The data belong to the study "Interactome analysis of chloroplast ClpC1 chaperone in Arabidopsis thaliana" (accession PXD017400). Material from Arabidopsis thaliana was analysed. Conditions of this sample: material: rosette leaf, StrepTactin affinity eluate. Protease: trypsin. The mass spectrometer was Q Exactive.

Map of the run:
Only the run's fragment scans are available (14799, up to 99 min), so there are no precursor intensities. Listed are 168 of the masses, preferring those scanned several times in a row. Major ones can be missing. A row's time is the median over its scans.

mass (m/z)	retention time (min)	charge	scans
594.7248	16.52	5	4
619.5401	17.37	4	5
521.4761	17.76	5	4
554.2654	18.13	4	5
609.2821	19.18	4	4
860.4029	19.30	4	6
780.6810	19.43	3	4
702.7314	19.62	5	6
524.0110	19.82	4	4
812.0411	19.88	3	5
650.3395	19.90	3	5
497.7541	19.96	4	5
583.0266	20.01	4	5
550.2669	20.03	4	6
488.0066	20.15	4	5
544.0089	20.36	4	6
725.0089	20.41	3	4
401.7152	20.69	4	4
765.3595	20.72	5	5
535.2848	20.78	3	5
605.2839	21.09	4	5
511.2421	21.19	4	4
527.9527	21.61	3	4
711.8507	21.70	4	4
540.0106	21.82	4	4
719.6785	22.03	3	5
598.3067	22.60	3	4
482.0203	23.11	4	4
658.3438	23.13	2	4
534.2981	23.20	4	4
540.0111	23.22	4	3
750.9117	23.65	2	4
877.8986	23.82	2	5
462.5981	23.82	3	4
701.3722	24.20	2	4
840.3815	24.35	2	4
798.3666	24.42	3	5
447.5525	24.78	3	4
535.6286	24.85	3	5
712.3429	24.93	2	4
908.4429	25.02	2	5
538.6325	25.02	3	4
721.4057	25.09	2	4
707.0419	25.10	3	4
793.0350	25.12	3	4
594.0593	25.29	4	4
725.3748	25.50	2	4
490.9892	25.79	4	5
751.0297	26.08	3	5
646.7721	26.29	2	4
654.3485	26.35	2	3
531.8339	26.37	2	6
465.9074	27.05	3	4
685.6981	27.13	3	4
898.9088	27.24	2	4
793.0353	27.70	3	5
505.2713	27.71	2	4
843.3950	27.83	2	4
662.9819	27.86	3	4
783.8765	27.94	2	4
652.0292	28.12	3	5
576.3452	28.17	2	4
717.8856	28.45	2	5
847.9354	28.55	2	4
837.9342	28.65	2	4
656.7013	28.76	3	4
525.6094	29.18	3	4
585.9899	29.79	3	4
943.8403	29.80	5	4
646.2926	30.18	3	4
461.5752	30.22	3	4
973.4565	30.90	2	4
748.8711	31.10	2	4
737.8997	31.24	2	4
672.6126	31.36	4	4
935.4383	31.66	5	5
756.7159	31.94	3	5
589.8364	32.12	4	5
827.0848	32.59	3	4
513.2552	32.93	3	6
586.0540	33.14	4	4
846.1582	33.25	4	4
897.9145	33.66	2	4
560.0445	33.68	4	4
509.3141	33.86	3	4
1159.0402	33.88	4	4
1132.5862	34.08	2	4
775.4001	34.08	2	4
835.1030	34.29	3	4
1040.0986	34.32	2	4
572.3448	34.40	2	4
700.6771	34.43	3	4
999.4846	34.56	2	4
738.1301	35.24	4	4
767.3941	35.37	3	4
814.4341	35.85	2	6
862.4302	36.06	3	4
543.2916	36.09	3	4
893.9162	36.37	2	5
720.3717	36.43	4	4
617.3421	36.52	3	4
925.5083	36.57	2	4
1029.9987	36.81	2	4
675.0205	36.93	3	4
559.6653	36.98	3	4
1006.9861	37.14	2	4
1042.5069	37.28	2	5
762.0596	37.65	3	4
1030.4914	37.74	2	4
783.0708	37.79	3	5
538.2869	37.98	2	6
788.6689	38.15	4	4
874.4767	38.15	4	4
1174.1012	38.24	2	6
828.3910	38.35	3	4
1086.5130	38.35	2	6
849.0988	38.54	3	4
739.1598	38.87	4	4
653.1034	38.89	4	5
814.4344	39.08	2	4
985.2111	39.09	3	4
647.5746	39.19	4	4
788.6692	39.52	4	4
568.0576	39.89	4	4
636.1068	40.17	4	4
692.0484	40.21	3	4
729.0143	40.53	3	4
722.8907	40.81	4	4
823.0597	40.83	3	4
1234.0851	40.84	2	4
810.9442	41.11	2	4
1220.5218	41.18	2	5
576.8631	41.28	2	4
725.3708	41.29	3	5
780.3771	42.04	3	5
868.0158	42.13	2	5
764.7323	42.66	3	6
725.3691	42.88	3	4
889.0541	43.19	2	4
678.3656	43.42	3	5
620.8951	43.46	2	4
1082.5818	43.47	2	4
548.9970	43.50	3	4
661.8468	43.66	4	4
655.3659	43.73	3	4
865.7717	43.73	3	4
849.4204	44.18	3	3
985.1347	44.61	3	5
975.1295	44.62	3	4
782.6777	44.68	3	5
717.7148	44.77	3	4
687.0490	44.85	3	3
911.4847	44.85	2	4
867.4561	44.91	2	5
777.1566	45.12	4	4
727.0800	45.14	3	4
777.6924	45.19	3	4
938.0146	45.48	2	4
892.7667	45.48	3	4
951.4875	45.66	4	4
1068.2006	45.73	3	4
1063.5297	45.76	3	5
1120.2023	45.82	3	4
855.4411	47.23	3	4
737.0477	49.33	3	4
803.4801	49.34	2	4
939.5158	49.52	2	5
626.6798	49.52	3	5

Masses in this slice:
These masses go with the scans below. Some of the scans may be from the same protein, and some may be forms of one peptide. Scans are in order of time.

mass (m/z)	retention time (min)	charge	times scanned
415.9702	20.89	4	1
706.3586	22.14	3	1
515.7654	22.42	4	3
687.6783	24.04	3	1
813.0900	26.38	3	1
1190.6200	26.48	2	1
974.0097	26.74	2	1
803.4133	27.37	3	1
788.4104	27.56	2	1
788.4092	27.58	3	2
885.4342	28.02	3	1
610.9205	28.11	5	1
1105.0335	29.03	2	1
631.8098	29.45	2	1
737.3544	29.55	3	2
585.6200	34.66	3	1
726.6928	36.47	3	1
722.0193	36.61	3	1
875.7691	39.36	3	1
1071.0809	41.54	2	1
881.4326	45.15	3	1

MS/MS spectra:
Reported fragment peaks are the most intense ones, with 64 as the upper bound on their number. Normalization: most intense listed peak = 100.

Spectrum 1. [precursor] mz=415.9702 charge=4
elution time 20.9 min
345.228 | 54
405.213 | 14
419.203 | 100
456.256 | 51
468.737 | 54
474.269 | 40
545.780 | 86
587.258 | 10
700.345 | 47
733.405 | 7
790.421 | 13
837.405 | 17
Peptide matches:
1. [Carbamidomethyl]-YHASAIHVPGPEVAR [40%]
2. YH[Carbamidomethyl]ASAIHVPGPEVAR [25%]
Localization is not certain.
Source protein: Nitrilase 1 (NIT1, P32961), if the peptide is right
Interpreted peaks, assuming the first: 345.228 [y3]; 419.203 [b7^2]; 456.256 [y4-H2O]; 468.737 [b8^2]; 474.269 [y4]; 545.780 [b10^2]; 587.258 [b5]; 700.345 [b6]; 837.405 [b7]

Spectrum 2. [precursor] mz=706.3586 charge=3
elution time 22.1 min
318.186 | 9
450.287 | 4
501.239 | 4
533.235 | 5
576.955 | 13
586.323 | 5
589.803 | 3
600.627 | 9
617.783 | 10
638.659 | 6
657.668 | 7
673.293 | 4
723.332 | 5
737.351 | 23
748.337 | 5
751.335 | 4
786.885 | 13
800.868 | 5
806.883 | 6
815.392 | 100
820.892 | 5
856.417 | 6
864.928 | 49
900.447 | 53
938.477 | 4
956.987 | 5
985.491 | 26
Peptide matches:
1. FGLAVGVH[Carbamidomethyl]NEEGRDEFRK [10%]
2. FGLAVGVHNE[Carbamidomethyl]EGRDEFRK [5%]
3. FGLAVGVHNEE[Carbamidomethyl]GRDEFRK [5%]
4. FGLAVGVHNEEGRDE[Carbamidomethyl]FRK [5%]
Localization is not certain.
Source protein: Nitrilase 1 (NIT1, P32961), if the peptide is right
Interpreted peaks, assuming the first: 318.186 [b3]; 450.287 [y3]; 737.351 [y11^2]; 786.885 [y12^2]; 806.883 [y13-NH3^2]; 815.392 [y13^2]; 856.417 [y14-NH3^2]; 864.928 [y14^2]; 900.447 [y15^2]; 956.987 [y16^2]; 985.491 [y17^2]

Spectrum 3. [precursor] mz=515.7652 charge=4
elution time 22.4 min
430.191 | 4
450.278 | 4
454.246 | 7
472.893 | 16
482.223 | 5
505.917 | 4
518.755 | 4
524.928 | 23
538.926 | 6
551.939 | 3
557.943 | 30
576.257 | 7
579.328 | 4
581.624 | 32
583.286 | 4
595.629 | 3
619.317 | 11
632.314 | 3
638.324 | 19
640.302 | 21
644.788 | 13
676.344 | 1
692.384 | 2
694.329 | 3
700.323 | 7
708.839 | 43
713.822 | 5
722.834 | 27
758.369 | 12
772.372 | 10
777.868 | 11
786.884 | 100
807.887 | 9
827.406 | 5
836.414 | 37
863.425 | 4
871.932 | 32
Peptide matches:
1. FGLAVGVHNEEGRDEFRK [99%]
Source protein: Nitrilase 1 (NIT1, P32961)
Interpreted peaks: 450.278 [y3]; 454.246 [y7^2]; 472.893 [y11^3]; 505.917 [y12^3]; 518.755 [y8^2]; 524.928 [y13^3]; 557.943 [y14^3]; 579.328 [y4]; 581.624 [y15^3]; 583.286 [y9^2]; 619.317 [y16^3]; 638.324 [y17^3]; 640.302 [y10^2]; 676.344 [y5-H2O]; 700.323 [y11-NH3^2]; 708.839 [y11^2]; 758.369 [y12^2]; 777.868 [y13-H2O^2]; 786.884 [y13^2]; 827.406 [y14-H2O^2]; 836.414 [y14^2]; 863.425 [y15-NH3^2]; 871.932 [y15^2]

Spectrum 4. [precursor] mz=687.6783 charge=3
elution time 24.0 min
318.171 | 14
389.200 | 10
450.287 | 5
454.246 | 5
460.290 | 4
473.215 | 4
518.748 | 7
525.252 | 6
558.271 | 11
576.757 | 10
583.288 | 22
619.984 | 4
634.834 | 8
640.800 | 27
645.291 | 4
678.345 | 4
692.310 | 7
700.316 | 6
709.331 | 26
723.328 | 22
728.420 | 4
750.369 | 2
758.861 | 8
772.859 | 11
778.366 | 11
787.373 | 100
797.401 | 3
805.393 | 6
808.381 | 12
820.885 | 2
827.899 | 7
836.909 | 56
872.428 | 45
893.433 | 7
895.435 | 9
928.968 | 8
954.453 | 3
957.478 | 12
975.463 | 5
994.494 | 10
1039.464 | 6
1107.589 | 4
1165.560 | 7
Compared with scan 3, this peptide measures about 0.98 Da heavier. Shared peaks include scan 3's y3, y7^2 and y9^2. Moved by the same mass, divided by the ion's charge: scan 3's y10^2 to 640.800, y11^2 to 709.331, y12^2 to 758.861, y13^2 to 787.373, y14^2 to 836.909.
Peptide matches:
1. FGLAVGVHN[Deamidated]EEGRDEFRK [99%]
Source protein: Nitrilase 1 (NIT1, P32961)
Interpreted peaks: 450.287 [y3]; 454.246 [y7^2]; 583.288 [y9^2]; 640.800 [y10^2]; 700.316 [y11-H2O^2]; 709.331 [y11^2]; 758.861 [y12^2]; 778.366 [y13-H2O^2]; 787.373 [y13^2]; 827.899 [y14-H2O^2]; 836.909 [y14^2]; 872.428 [y15^2]; 928.968 [y16^2]; 957.478 [y17^2]; 1165.560 [y9]

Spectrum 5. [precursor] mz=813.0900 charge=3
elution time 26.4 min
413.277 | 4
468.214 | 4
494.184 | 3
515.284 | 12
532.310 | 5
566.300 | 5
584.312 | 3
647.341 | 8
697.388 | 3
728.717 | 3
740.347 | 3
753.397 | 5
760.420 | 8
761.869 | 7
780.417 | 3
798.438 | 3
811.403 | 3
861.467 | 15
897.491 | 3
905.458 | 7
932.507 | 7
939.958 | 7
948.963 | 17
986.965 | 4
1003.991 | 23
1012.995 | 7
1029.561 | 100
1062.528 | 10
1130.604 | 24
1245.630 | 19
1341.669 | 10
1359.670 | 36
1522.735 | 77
Peptide matches:
1. VTIVQSSTVYNDTPATIDK[Carbamidomethyl]AEK [50%]
2. VTIVQSSTVYNDTPATIDKAE[Carbamidomethyl]K [15%]
Localization is not certain.
Source protein: Nitrilase 1 (NIT1, P32961) (or a close relative), if the peptide is right
Interpreted peaks, assuming the first: 413.277 [b4]; 515.284 [y9^2]; 532.310 [y4]; 647.341 [y5]; 697.388 [b7-H2O]; 760.420 [y6]; 761.869 [y13^2]; 798.438 [b8-H2O]; 811.403 [y14^2]; 861.467 [y7]; 905.458 [y16^2]; 932.507 [y8]; 939.958 [y17-H2O^2]; 948.963 [y17^2]; 1003.991 [y18-H2O^2]; 1012.995 [y18^2]; 1029.561 [y9]; 1062.528 [y19^2]; 1130.604 [y10]; 1245.630 [y11]; 1341.669 [y12-H2O]; 1359.670 [y12]; 1522.735 [y13]

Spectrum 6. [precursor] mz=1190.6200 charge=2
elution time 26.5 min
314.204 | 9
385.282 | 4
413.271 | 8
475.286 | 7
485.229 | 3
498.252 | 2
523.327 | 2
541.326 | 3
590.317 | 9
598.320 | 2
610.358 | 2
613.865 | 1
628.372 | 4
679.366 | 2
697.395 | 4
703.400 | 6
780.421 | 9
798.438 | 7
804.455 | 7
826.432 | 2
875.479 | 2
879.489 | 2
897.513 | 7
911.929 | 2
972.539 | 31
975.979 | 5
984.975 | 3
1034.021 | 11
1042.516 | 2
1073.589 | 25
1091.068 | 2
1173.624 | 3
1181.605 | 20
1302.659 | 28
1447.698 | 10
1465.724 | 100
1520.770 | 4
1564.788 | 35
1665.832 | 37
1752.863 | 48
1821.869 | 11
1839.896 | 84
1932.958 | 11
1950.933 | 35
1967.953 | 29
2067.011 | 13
Peptide matches:
1. VTIVQSSTVYNDTPATIDKAEK [70%]
2. VTIVQSSTVYNDTPATLDKAEK [25%]
Mass alone cannot separate the I and L versions.
Source protein: Nitrilase 1 (NIT1, P32961) (or a close relative)
Interpreted peaks, assuming the first: 314.204 [b3]; 385.282 [a4]; 413.271 [b4]; 475.286 [y4]; 523.327 [b5-H2O]; 541.326 [b5]; 590.317 [y5]; 610.358 [b6-H2O]; 628.372 [b6]; 697.395 [b7-H2O]; 703.400 [y6]; 798.438 [b8-H2O]; 804.455 [y7]; 875.479 [y8]; 897.513 [b9-H2O]; 911.929 [y17-NH3^2]; 972.539 [y9]; 975.979 [y18-NH3^2]; 1034.021 [y19^2]; 1073.589 [y10]; 1181.605 [p-H2O^2]; 1302.659 [y12]; 1447.698 [y13-H2O]; 1465.724 [y13]; 1564.788 [y14]; 1665.832 [y15]; 1752.863 [y16]; 1821.869 [y17-H2O]; 1839.896 [y17]; 1950.933 [y18-NH3]; 1967.953 [y18]; 2067.011 [y19]

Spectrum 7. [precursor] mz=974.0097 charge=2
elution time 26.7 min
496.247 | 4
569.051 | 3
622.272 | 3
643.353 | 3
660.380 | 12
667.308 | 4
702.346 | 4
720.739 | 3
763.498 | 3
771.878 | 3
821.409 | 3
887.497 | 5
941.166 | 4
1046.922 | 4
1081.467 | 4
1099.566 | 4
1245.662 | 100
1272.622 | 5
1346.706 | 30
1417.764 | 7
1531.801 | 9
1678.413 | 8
Peptide matches:
1. STVQNATPFNGVAPSTTVR [90%]
Source protein: Nitrilase 1 (NIT1, P32961)
Interpreted peaks: 643.353 [y6-NH3]; 660.380 [y6]; 702.346 [b7]; 821.409 [y16-H2O^2]; 887.497 [y9]; 1245.662 [y12]; 1346.706 [y13]; 1417.764 [y14]; 1531.801 [y15]

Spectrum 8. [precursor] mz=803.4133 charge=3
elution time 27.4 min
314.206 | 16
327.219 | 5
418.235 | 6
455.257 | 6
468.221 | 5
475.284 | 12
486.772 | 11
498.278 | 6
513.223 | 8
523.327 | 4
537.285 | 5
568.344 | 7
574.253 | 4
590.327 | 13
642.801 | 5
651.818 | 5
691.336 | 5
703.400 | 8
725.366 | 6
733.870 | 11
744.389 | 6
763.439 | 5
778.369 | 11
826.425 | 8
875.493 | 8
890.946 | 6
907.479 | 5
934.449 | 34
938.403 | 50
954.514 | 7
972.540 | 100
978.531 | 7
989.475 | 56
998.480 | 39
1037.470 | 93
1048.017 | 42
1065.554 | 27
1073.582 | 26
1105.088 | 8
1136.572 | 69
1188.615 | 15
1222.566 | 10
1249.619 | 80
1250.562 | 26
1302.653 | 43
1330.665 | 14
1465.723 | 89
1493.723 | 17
Peptide matches:
1. VTIVQSS[Formyl]TVYNDTPATIDKAEK [40%]
2. VTIVQSST[Formyl]VYNDTPATIDKAEK [30%]
3. VTIVQS[Formyl]STVYNDTPATIDKAEK [20%]
Localization is not certain.
Source protein: Nitrilase 1 (NIT1, P32961) (or a close relative)
Interpreted peaks, assuming the first: 314.206 [b3]; 475.284 [y4]; 486.772 [y9^2]; 523.327 [b5-H2O]; 537.285 [y10^2]; 651.818 [y12^2]; 703.400 [y6]; 826.425 [b8-H2O]; 875.493 [y8]; 890.946 [y16^2]; 934.449 [y17^2]; 954.514 [y9-H2O]; 972.540 [y9]; 989.475 [y18-H2O^2]; 998.480 [y18^2]; 1048.017 [y19^2]; 1073.582 [y10]; 1188.615 [y11]; 1302.653 [y12]; 1465.723 [y13]

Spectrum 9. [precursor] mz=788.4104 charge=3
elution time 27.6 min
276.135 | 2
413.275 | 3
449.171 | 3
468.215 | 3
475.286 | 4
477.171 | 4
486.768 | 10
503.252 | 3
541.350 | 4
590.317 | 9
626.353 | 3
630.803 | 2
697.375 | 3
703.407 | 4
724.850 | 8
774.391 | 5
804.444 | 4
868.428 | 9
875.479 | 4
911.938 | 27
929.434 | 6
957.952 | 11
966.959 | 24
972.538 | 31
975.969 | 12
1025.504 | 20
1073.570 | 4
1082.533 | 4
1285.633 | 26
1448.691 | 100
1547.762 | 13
Peptide matches:
1. VTIVQSSTVYN[Ammonia-loss]DTPATIDKAEK [70%]
Source protein: Nitrilase 1 (NIT1, P32961) (or a close relative), if the peptide is right
Interpreted peaks: 413.275 [b4]; 475.286 [y4]; 486.768 [y9^2]; 590.317 [y5]; 626.353 [internal-PATIDK]; 697.375 [b7-H2O]; 703.407 [y6]; 724.850 [y13^2]; 774.391 [y14^2]; 804.444 [y7]; 868.428 [y16^2]; 875.479 [y8]; 911.938 [y17^2]; 966.959 [y18-H2O^2]; 972.538 [y9]; 975.969 [y18^2]; 1025.504 [y19^2]; 1073.570 [y10]; 1285.633 [y12]; 1448.691 [y13]; 1547.762 [y14]

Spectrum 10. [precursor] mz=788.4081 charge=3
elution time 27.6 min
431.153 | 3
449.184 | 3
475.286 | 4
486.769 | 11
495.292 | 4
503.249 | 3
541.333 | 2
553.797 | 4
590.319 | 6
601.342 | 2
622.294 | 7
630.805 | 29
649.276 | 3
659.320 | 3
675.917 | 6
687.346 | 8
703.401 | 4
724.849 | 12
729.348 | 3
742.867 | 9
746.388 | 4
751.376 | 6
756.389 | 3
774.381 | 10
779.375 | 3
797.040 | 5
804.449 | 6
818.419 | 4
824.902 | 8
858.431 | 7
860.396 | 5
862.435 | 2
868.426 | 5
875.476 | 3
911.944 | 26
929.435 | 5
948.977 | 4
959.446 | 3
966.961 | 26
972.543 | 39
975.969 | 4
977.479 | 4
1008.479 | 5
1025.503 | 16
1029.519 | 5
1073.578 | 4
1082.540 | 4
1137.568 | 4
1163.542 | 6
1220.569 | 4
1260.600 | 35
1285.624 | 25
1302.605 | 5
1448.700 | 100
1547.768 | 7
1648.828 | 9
Peptide matches:
1. VTIVQSSTVYN[Ammonia-loss]DTPATIDKAEK [70%]
Source protein: Nitrilase 1 (NIT1, P32961) (or a close relative), if the peptide is right
Interpreted peaks: 475.286 [y4]; 486.769 [y9^2]; 541.333 [b5]; 590.319 [y5]; 703.401 [y6]; 724.849 [y13^2]; 774.381 [y14^2]; 804.449 [y7]; 824.902 [y15^2]; 868.426 [y16^2]; 875.476 [y8]; 911.944 [y17^2]; 966.961 [y18-H2O^2]; 972.543 [y9]; 975.969 [y18^2]; 1025.503 [y19^2]; 1073.578 [y10]; 1285.624 [y12]; 1448.700 [y13]; 1547.768 [y14]; 1648.828 [y15]

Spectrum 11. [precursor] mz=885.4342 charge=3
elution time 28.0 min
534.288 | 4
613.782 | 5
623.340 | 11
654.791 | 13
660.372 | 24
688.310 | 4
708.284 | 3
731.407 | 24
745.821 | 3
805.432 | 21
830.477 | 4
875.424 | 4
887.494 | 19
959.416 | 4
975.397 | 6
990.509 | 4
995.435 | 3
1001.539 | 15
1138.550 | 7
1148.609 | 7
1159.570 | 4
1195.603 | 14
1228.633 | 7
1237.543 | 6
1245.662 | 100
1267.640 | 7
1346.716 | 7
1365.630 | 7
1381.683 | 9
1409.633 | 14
Against scan 7, the neutral mass is about 707.28 Da heavier. Shared peaks include scan 7's y6, y9, y12 and y13. Shifted by that mass: that scan's b7 to 1409.633 (b13 here).
Peptide matches:
1. [Acetyl]-SSTKDM[Oxidation]STVQNATPFNGVAPSTTVR [90%]
Source protein: Nitrilase 1 (NIT1, P32961)
Interpreted peaks: 623.340 [y12^2]; 654.791 [b12^2]; 660.372 [y6]; 708.284 [b6]; 731.407 [y7]; 830.477 [y8]; 887.494 [y9]; 995.435 [b9]; 1001.539 [y10]; 1148.609 [y11]; 1228.633 [y12-NH3]; 1237.543 [b11]; 1245.662 [y12]; 1346.716 [y13]; 1409.633 [b13]

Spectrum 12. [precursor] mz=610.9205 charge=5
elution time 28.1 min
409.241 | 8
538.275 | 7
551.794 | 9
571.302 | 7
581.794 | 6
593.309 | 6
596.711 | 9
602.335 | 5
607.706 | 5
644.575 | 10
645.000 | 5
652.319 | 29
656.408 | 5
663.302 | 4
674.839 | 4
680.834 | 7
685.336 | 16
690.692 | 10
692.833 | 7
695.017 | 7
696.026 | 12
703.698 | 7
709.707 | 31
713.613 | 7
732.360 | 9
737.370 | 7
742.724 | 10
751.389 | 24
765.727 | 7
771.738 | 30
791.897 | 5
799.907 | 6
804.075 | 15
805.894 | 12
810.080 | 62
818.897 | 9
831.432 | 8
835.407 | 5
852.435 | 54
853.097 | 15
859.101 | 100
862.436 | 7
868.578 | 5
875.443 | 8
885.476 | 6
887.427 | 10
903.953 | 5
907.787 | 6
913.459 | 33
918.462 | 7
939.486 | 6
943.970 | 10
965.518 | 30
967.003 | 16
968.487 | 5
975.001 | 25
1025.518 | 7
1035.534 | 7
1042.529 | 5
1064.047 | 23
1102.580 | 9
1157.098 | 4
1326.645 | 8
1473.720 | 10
Peptide matches:
1. AKLYFDSVGHYSRPDVLHLTVNEHPR [99%]
Source protein: Nitrilase 1 (NIT1, P32961)
Interpreted peaks: 538.275 [y4]; 551.794 [y9^2]; 596.711 [y25^5]; 652.319 [y5]; 690.692 [y17^3]; 696.026 [b18^3]; 709.707 [y18^3]; 742.724 [y19^3]; 751.389 [y6]; 771.738 [y20^3]; 810.080 [y21^3]; 835.407 [y7-NH3]; 852.435 [y7]; 859.101 [y22^3]; 885.476 [y15^2]; 913.459 [y23^3]; 918.462 [b16^2]; 965.518 [y8]; 967.003 [y16^2]; 975.001 [b17^2]; 1035.534 [y17^2]; 1064.047 [y18^2]; 1102.580 [y9]; 1157.098 [y20^2]

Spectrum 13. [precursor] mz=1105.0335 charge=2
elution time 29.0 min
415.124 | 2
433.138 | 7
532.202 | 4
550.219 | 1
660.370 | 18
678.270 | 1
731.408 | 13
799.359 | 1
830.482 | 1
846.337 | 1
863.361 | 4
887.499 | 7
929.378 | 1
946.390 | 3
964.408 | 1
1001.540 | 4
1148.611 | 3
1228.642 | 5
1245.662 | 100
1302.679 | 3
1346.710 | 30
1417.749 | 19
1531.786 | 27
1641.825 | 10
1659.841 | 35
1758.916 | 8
Against scan 7, the neutral mass is about 262.05 Da heavier. Shared peaks include scan 7's y6, y9, y12, y13, y14 and y15. Moved by the same mass: scan 7's b7 to 964.408 (b9 here).
Peptide matches:
1. DM[Oxidation]STVQNATPFNGVAPSTTVR [99%]
Source protein: Nitrilase 1 (NIT1, P32961)
Interpreted peaks: 433.138 [b4-H2O]; 550.219 [b5]; 660.370 [y6]; 731.408 [y7]; 799.359 [b8-CH4SO]; 830.482 [y8]; 846.337 [b8-NH3]; 863.361 [b8]; 887.499 [y9]; 946.390 [b9-H2O]; 964.408 [b9]; 1001.540 [y10]; 1148.611 [y11]; 1228.642 [y12-NH3]; 1245.662 [y12]; 1346.710 [y13]; 1417.749 [y14]; 1531.786 [y15]; 1641.825 [y16-H2O]; 1659.841 [y16]; 1758.916 [y17]

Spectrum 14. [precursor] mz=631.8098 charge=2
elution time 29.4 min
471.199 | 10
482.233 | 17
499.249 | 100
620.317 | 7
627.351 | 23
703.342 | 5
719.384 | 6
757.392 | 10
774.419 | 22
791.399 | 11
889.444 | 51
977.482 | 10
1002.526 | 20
Peptide matches:
1. EMIDFKPPTAN [99%]
Source protein: Large ribosomal subunit protein uL1c (RPL1, Q9LY66)
Interpreted peaks: 471.199 [b4-H2O]; 482.233 [y5-NH3]; 499.249 [y5]; 627.351 [y6]; 757.392 [y7-NH3]; 774.419 [y7]; 889.444 [y8]; 1002.526 [y9]

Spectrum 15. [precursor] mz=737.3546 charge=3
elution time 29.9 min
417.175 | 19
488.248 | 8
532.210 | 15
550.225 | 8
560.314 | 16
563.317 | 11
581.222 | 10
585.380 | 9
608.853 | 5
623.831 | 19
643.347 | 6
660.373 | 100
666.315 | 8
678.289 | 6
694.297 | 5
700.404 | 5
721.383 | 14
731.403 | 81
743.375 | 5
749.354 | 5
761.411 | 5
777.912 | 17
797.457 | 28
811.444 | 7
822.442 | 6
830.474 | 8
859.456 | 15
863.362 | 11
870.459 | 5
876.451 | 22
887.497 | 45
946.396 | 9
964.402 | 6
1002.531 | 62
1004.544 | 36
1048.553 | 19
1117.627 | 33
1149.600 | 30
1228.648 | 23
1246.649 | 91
Compared with scan 13, this peptide measures about 0.99 Da heavier. Recurring here: that scan's b5, b8, b9, y6, y7, y8 and y9. Moved by the same mass: scan 13's y10 to 1002.531, y11 to 1149.600, y12 to 1246.649.
Peptide matches:
1. DM[Oxidation]STVQNATPFN[Deamidated]GVAPSTTVR [99%]
Source protein: Nitrilase 1 (NIT1, P32961)
Interpreted peaks: 532.210 [b5-H2O]; 550.225 [b5]; 563.317 [y5]; 623.831 [y12^2]; 643.347 [y6-NH3]; 660.373 [y6]; 678.289 [b6]; 731.403 [y7]; 830.474 [y8]; 863.362 [b8]; 870.459 [y9-NH3]; 887.497 [y9]; 946.396 [b9-H2O]; 964.402 [b9]; 1002.531 [y10]; 1149.600 [y11]; 1228.648 [y12-H2O]; 1246.649 [y12]

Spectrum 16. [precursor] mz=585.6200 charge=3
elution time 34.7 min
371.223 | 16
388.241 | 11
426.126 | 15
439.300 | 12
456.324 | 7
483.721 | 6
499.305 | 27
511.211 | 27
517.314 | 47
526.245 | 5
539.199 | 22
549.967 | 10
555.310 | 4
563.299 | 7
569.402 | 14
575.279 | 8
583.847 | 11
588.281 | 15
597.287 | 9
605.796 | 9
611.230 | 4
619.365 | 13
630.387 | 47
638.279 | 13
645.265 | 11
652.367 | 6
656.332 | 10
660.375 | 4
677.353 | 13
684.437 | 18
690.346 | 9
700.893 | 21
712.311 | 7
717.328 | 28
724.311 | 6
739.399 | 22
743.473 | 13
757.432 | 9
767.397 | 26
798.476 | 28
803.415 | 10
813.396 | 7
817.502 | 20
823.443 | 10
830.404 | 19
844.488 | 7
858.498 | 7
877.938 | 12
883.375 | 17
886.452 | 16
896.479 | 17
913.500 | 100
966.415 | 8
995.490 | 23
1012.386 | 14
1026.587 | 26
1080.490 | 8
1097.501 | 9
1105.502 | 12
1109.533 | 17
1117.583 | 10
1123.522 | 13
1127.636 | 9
Peptide matches:
1. SAGADIVGSDDLIEQIK, carrying an aluminium ion in place of three protons (+23.958 Da) at an undetermined site [40%]
Source protein: Large ribosomal subunit protein uL1c (RPL1, Q9LY66), if the peptide is right
Interpreted peaks: 426.126 [b5]; 630.387 [y5]; 638.279 [b7]; 743.473 [y6]; 858.498 [y7]; 1012.386 [b11]; 1117.583 [y10]

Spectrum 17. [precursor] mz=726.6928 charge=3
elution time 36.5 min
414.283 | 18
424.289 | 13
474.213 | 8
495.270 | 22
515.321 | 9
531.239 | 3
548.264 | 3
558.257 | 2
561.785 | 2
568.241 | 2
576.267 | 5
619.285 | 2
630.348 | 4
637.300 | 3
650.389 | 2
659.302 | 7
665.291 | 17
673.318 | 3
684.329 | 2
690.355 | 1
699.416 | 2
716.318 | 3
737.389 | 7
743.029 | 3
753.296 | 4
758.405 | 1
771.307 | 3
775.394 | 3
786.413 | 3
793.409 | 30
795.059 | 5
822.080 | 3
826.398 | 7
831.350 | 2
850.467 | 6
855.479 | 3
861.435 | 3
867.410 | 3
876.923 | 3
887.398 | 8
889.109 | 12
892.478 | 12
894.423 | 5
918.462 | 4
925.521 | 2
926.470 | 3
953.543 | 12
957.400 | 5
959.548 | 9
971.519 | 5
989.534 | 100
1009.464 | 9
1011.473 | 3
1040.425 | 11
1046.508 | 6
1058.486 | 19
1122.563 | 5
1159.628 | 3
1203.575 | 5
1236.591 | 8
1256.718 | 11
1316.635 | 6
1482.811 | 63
Peptide matches:
1. C[Propionamide]IWGQGDGSTIPVYDTPIGK [70%]
Source protein: Nitrilase 1 (NIT1, P32961) (or a close relative), if the peptide is right
Interpreted peaks: 474.213 [b3]; 495.270 [y9^2]; 515.321 [y5]; 531.239 [b4]; 576.267 [internal-PVYDT]; 630.348 [y6]; 659.302 [b5]; 673.318 [internal-PVYDTP]; 716.318 [b6]; 775.394 [y7-H2O]; 793.409 [y7]; 831.350 [b7]; 892.478 [y8]; 957.400 [b9-H2O]; 971.519 [y9-H2O]; 989.534 [y9]

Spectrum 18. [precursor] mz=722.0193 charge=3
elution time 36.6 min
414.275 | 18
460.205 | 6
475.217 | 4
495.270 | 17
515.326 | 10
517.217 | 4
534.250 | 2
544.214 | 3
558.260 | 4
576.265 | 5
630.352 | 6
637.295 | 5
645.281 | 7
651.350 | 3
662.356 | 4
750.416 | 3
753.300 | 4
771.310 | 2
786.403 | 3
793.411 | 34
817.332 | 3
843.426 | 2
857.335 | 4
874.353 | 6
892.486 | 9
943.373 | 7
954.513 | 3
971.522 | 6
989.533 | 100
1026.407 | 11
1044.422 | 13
Peptide matches:
1. C[Carbamidomethyl]IWGQGDGSTIPVYDTPIGK [99%]
Source protein: Nitrilase 1 (NIT1, P32961) (or a close relative)
Interpreted peaks: 414.275 [y4]; 460.205 [b3]; 475.217 [internal-PVYD]; 495.270 [y9^2]; 515.326 [y5]; 517.217 [b4]; 576.265 [internal-PVYDT]; 630.352 [y6]; 645.281 [b5]; 793.411 [y7]; 817.332 [b7]; 857.335 [b8-NH3]; 874.353 [b8]; 892.486 [y8]; 943.373 [b9-H2O]; 971.522 [y9-H2O]; 989.533 [y9]; 1044.422 [b10-H2O]

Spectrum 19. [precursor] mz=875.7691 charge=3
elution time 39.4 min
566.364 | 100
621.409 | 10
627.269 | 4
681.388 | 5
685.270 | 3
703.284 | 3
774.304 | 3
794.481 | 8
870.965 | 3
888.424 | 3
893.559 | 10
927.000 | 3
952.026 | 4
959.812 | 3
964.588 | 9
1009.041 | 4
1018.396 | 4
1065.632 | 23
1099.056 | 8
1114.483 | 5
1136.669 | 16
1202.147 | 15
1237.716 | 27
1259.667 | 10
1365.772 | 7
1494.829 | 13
Peptide matches:
1. EADLDTEEDLEQTATAVLDPPKPK [99%]
Source protein: Large ribosomal subunit protein uL1c (RPL1, Q9LY66)
Interpreted peaks: 566.364 [y5]; 627.269 [b6-H2O]; 681.388 [y6]; 774.304 [b7]; 794.481 [y7]; 893.559 [y8]; 964.588 [y9]; 1018.396 [b9]; 1065.632 [y10]; 1099.056 [y20^2]; 1136.669 [y11]; 1237.716 [y12]; 1365.772 [y13]; 1494.829 [y14]

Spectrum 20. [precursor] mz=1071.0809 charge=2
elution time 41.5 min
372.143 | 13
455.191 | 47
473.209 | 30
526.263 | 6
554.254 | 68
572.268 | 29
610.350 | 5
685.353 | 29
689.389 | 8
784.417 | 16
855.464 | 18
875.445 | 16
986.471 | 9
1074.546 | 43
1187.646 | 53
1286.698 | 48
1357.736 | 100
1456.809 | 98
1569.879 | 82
Peptide matches:
1. [Formyl]-GTGQTVIVAVLAQGEKVDEAK [25%]
2. GTGQT[Formyl]VIVAVLAQGEKVDEAK [5%]
3. GT[Formyl]GQTVIVAVLAQGEKVDEAK [5%]
Localization is not certain.
Source protein: Large ribosomal subunit protein uL1c (RPL1, Q9LY66), if the peptide is right
Interpreted peaks, assuming the first: 455.191 [b5-H2O]; 554.254 [b6-H2O]; 572.268 [b6]; 685.353 [b7]; 689.389 [y6]; 784.417 [b8]; 855.464 [b9]; 875.445 [y8]; 986.471 [y9-NH3]; 1074.546 [y10]; 1187.646 [y11]; 1286.698 [y12]; 1357.736 [y13]; 1456.809 [y14]; 1569.879 [y15]

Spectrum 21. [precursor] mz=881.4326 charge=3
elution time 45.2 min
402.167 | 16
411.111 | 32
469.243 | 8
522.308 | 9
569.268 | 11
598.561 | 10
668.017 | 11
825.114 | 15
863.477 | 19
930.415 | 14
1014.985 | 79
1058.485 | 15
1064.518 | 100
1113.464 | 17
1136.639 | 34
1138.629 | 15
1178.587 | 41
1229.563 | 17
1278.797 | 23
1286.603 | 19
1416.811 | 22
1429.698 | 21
Peptide matches:
1. SAGADIVGSDDLIEQIKGGFMEFDK [90%]
Source protein: Large ribosomal subunit protein uL1c (RPL1, Q9LY66)
Interpreted peaks: 402.167 [b5]; 930.415 [y8]; 1014.985 [y18^2]; 1058.485 [y9]; 1064.518 [y19^2]; 1178.587 [y21^2]

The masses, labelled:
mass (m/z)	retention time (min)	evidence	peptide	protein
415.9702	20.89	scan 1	[Carbamidomethyl]-YHASAIHVPGPEVAR (only a guess)	NIT1, if the peptide is right
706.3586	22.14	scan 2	FGLAVGVH[Carbamidomethyl]NEEGRDEFRK (only a guess)	NIT1, if the peptide is right
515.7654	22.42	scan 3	FGLAVGVHNEEGRDEFRK	NIT1
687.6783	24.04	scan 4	FGLAVGVHN[Deamidated]EEGRDEFRK	NIT1
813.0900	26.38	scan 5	VTIVQSSTVYNDTPATIDK[Carbamidomethyl]AEK (only a guess)	NIT1 (or a close relative), if the peptide is right
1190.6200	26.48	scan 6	VTIVQSSTVYNDTPATIDKAEK (I or L uncertain)	NIT1 (or a close relative)
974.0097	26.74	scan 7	STVQNATPFNGVAPSTTVR	NIT1
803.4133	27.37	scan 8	VTIVQSS[Formyl]TVYNDTPATIDKAEK (site uncertain)	NIT1 (or a close relative)
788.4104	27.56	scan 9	VTIVQSSTVYN[Ammonia-loss]DTPATIDKAEK (uncertain)	NIT1 (or a close relative), if the peptide is right
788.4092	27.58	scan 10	VTIVQSSTVYN[Ammonia-loss]DTPATIDKAEK (uncertain)	NIT1 (or a close relative), if the peptide is right
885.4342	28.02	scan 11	[Acetyl]-SSTKDM[Oxidation]STVQNATPFNGVAPSTTVR	NIT1
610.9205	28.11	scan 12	AKLYFDSVGHYSRPDVLHLTVNEHPR	NIT1
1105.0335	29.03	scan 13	DM[Oxidation]STVQNATPFNGVAPSTTVR	NIT1
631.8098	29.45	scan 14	EMIDFKPPTAN	RPL1
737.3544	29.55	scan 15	DM[Oxidation]STVQNATPFN[Deamidated]GVAPSTTVR	NIT1
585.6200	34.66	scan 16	SAGADIVGSDDLIEQIK plus an aluminium ion in place of three protons (+23.958 Da), site not determined (only a guess)	RPL1, if the peptide is right
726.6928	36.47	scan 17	C[Propionamide]IWGQGDGSTIPVYDTPIGK (uncertain)	NIT1 (or a close relative), if the peptide is right
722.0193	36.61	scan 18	C[Carbamidomethyl]IWGQGDGSTIPVYDTPIGK	NIT1 (or a close relative)
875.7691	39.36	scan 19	EADLDTEEDLEQTATAVLDPPKPK	RPL1
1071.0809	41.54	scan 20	[Formyl]-GTGQTVIVAVLAQGEKVDEAK (only a guess)	RPL1, if the peptide is right
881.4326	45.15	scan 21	SAGADIVGSDDLIEQIKGGFMEFDK	RPL1

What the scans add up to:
- Scans 3, 4, 6, 7, 8, 11, 12, 13, 15 and 18: 7 peptides of Nitrilase 1 (NIT1, P32961). These scans cover residues 2-48, 77-94, 161-180 and 303-328 of its 346 residues. 2 of the peptides could also come from a close relative. Scans 1, 2, 5, 9, 10 and 17 may belong here too.
- Scans 14, 19 and 21: 3 peptides of Large ribosomal subunit protein uL1c (RPL1, Q9LY66). These scans cover residues 75-98, 197-221 and 336-346 of its 346 residues. Scans 16 and 20 may belong here too.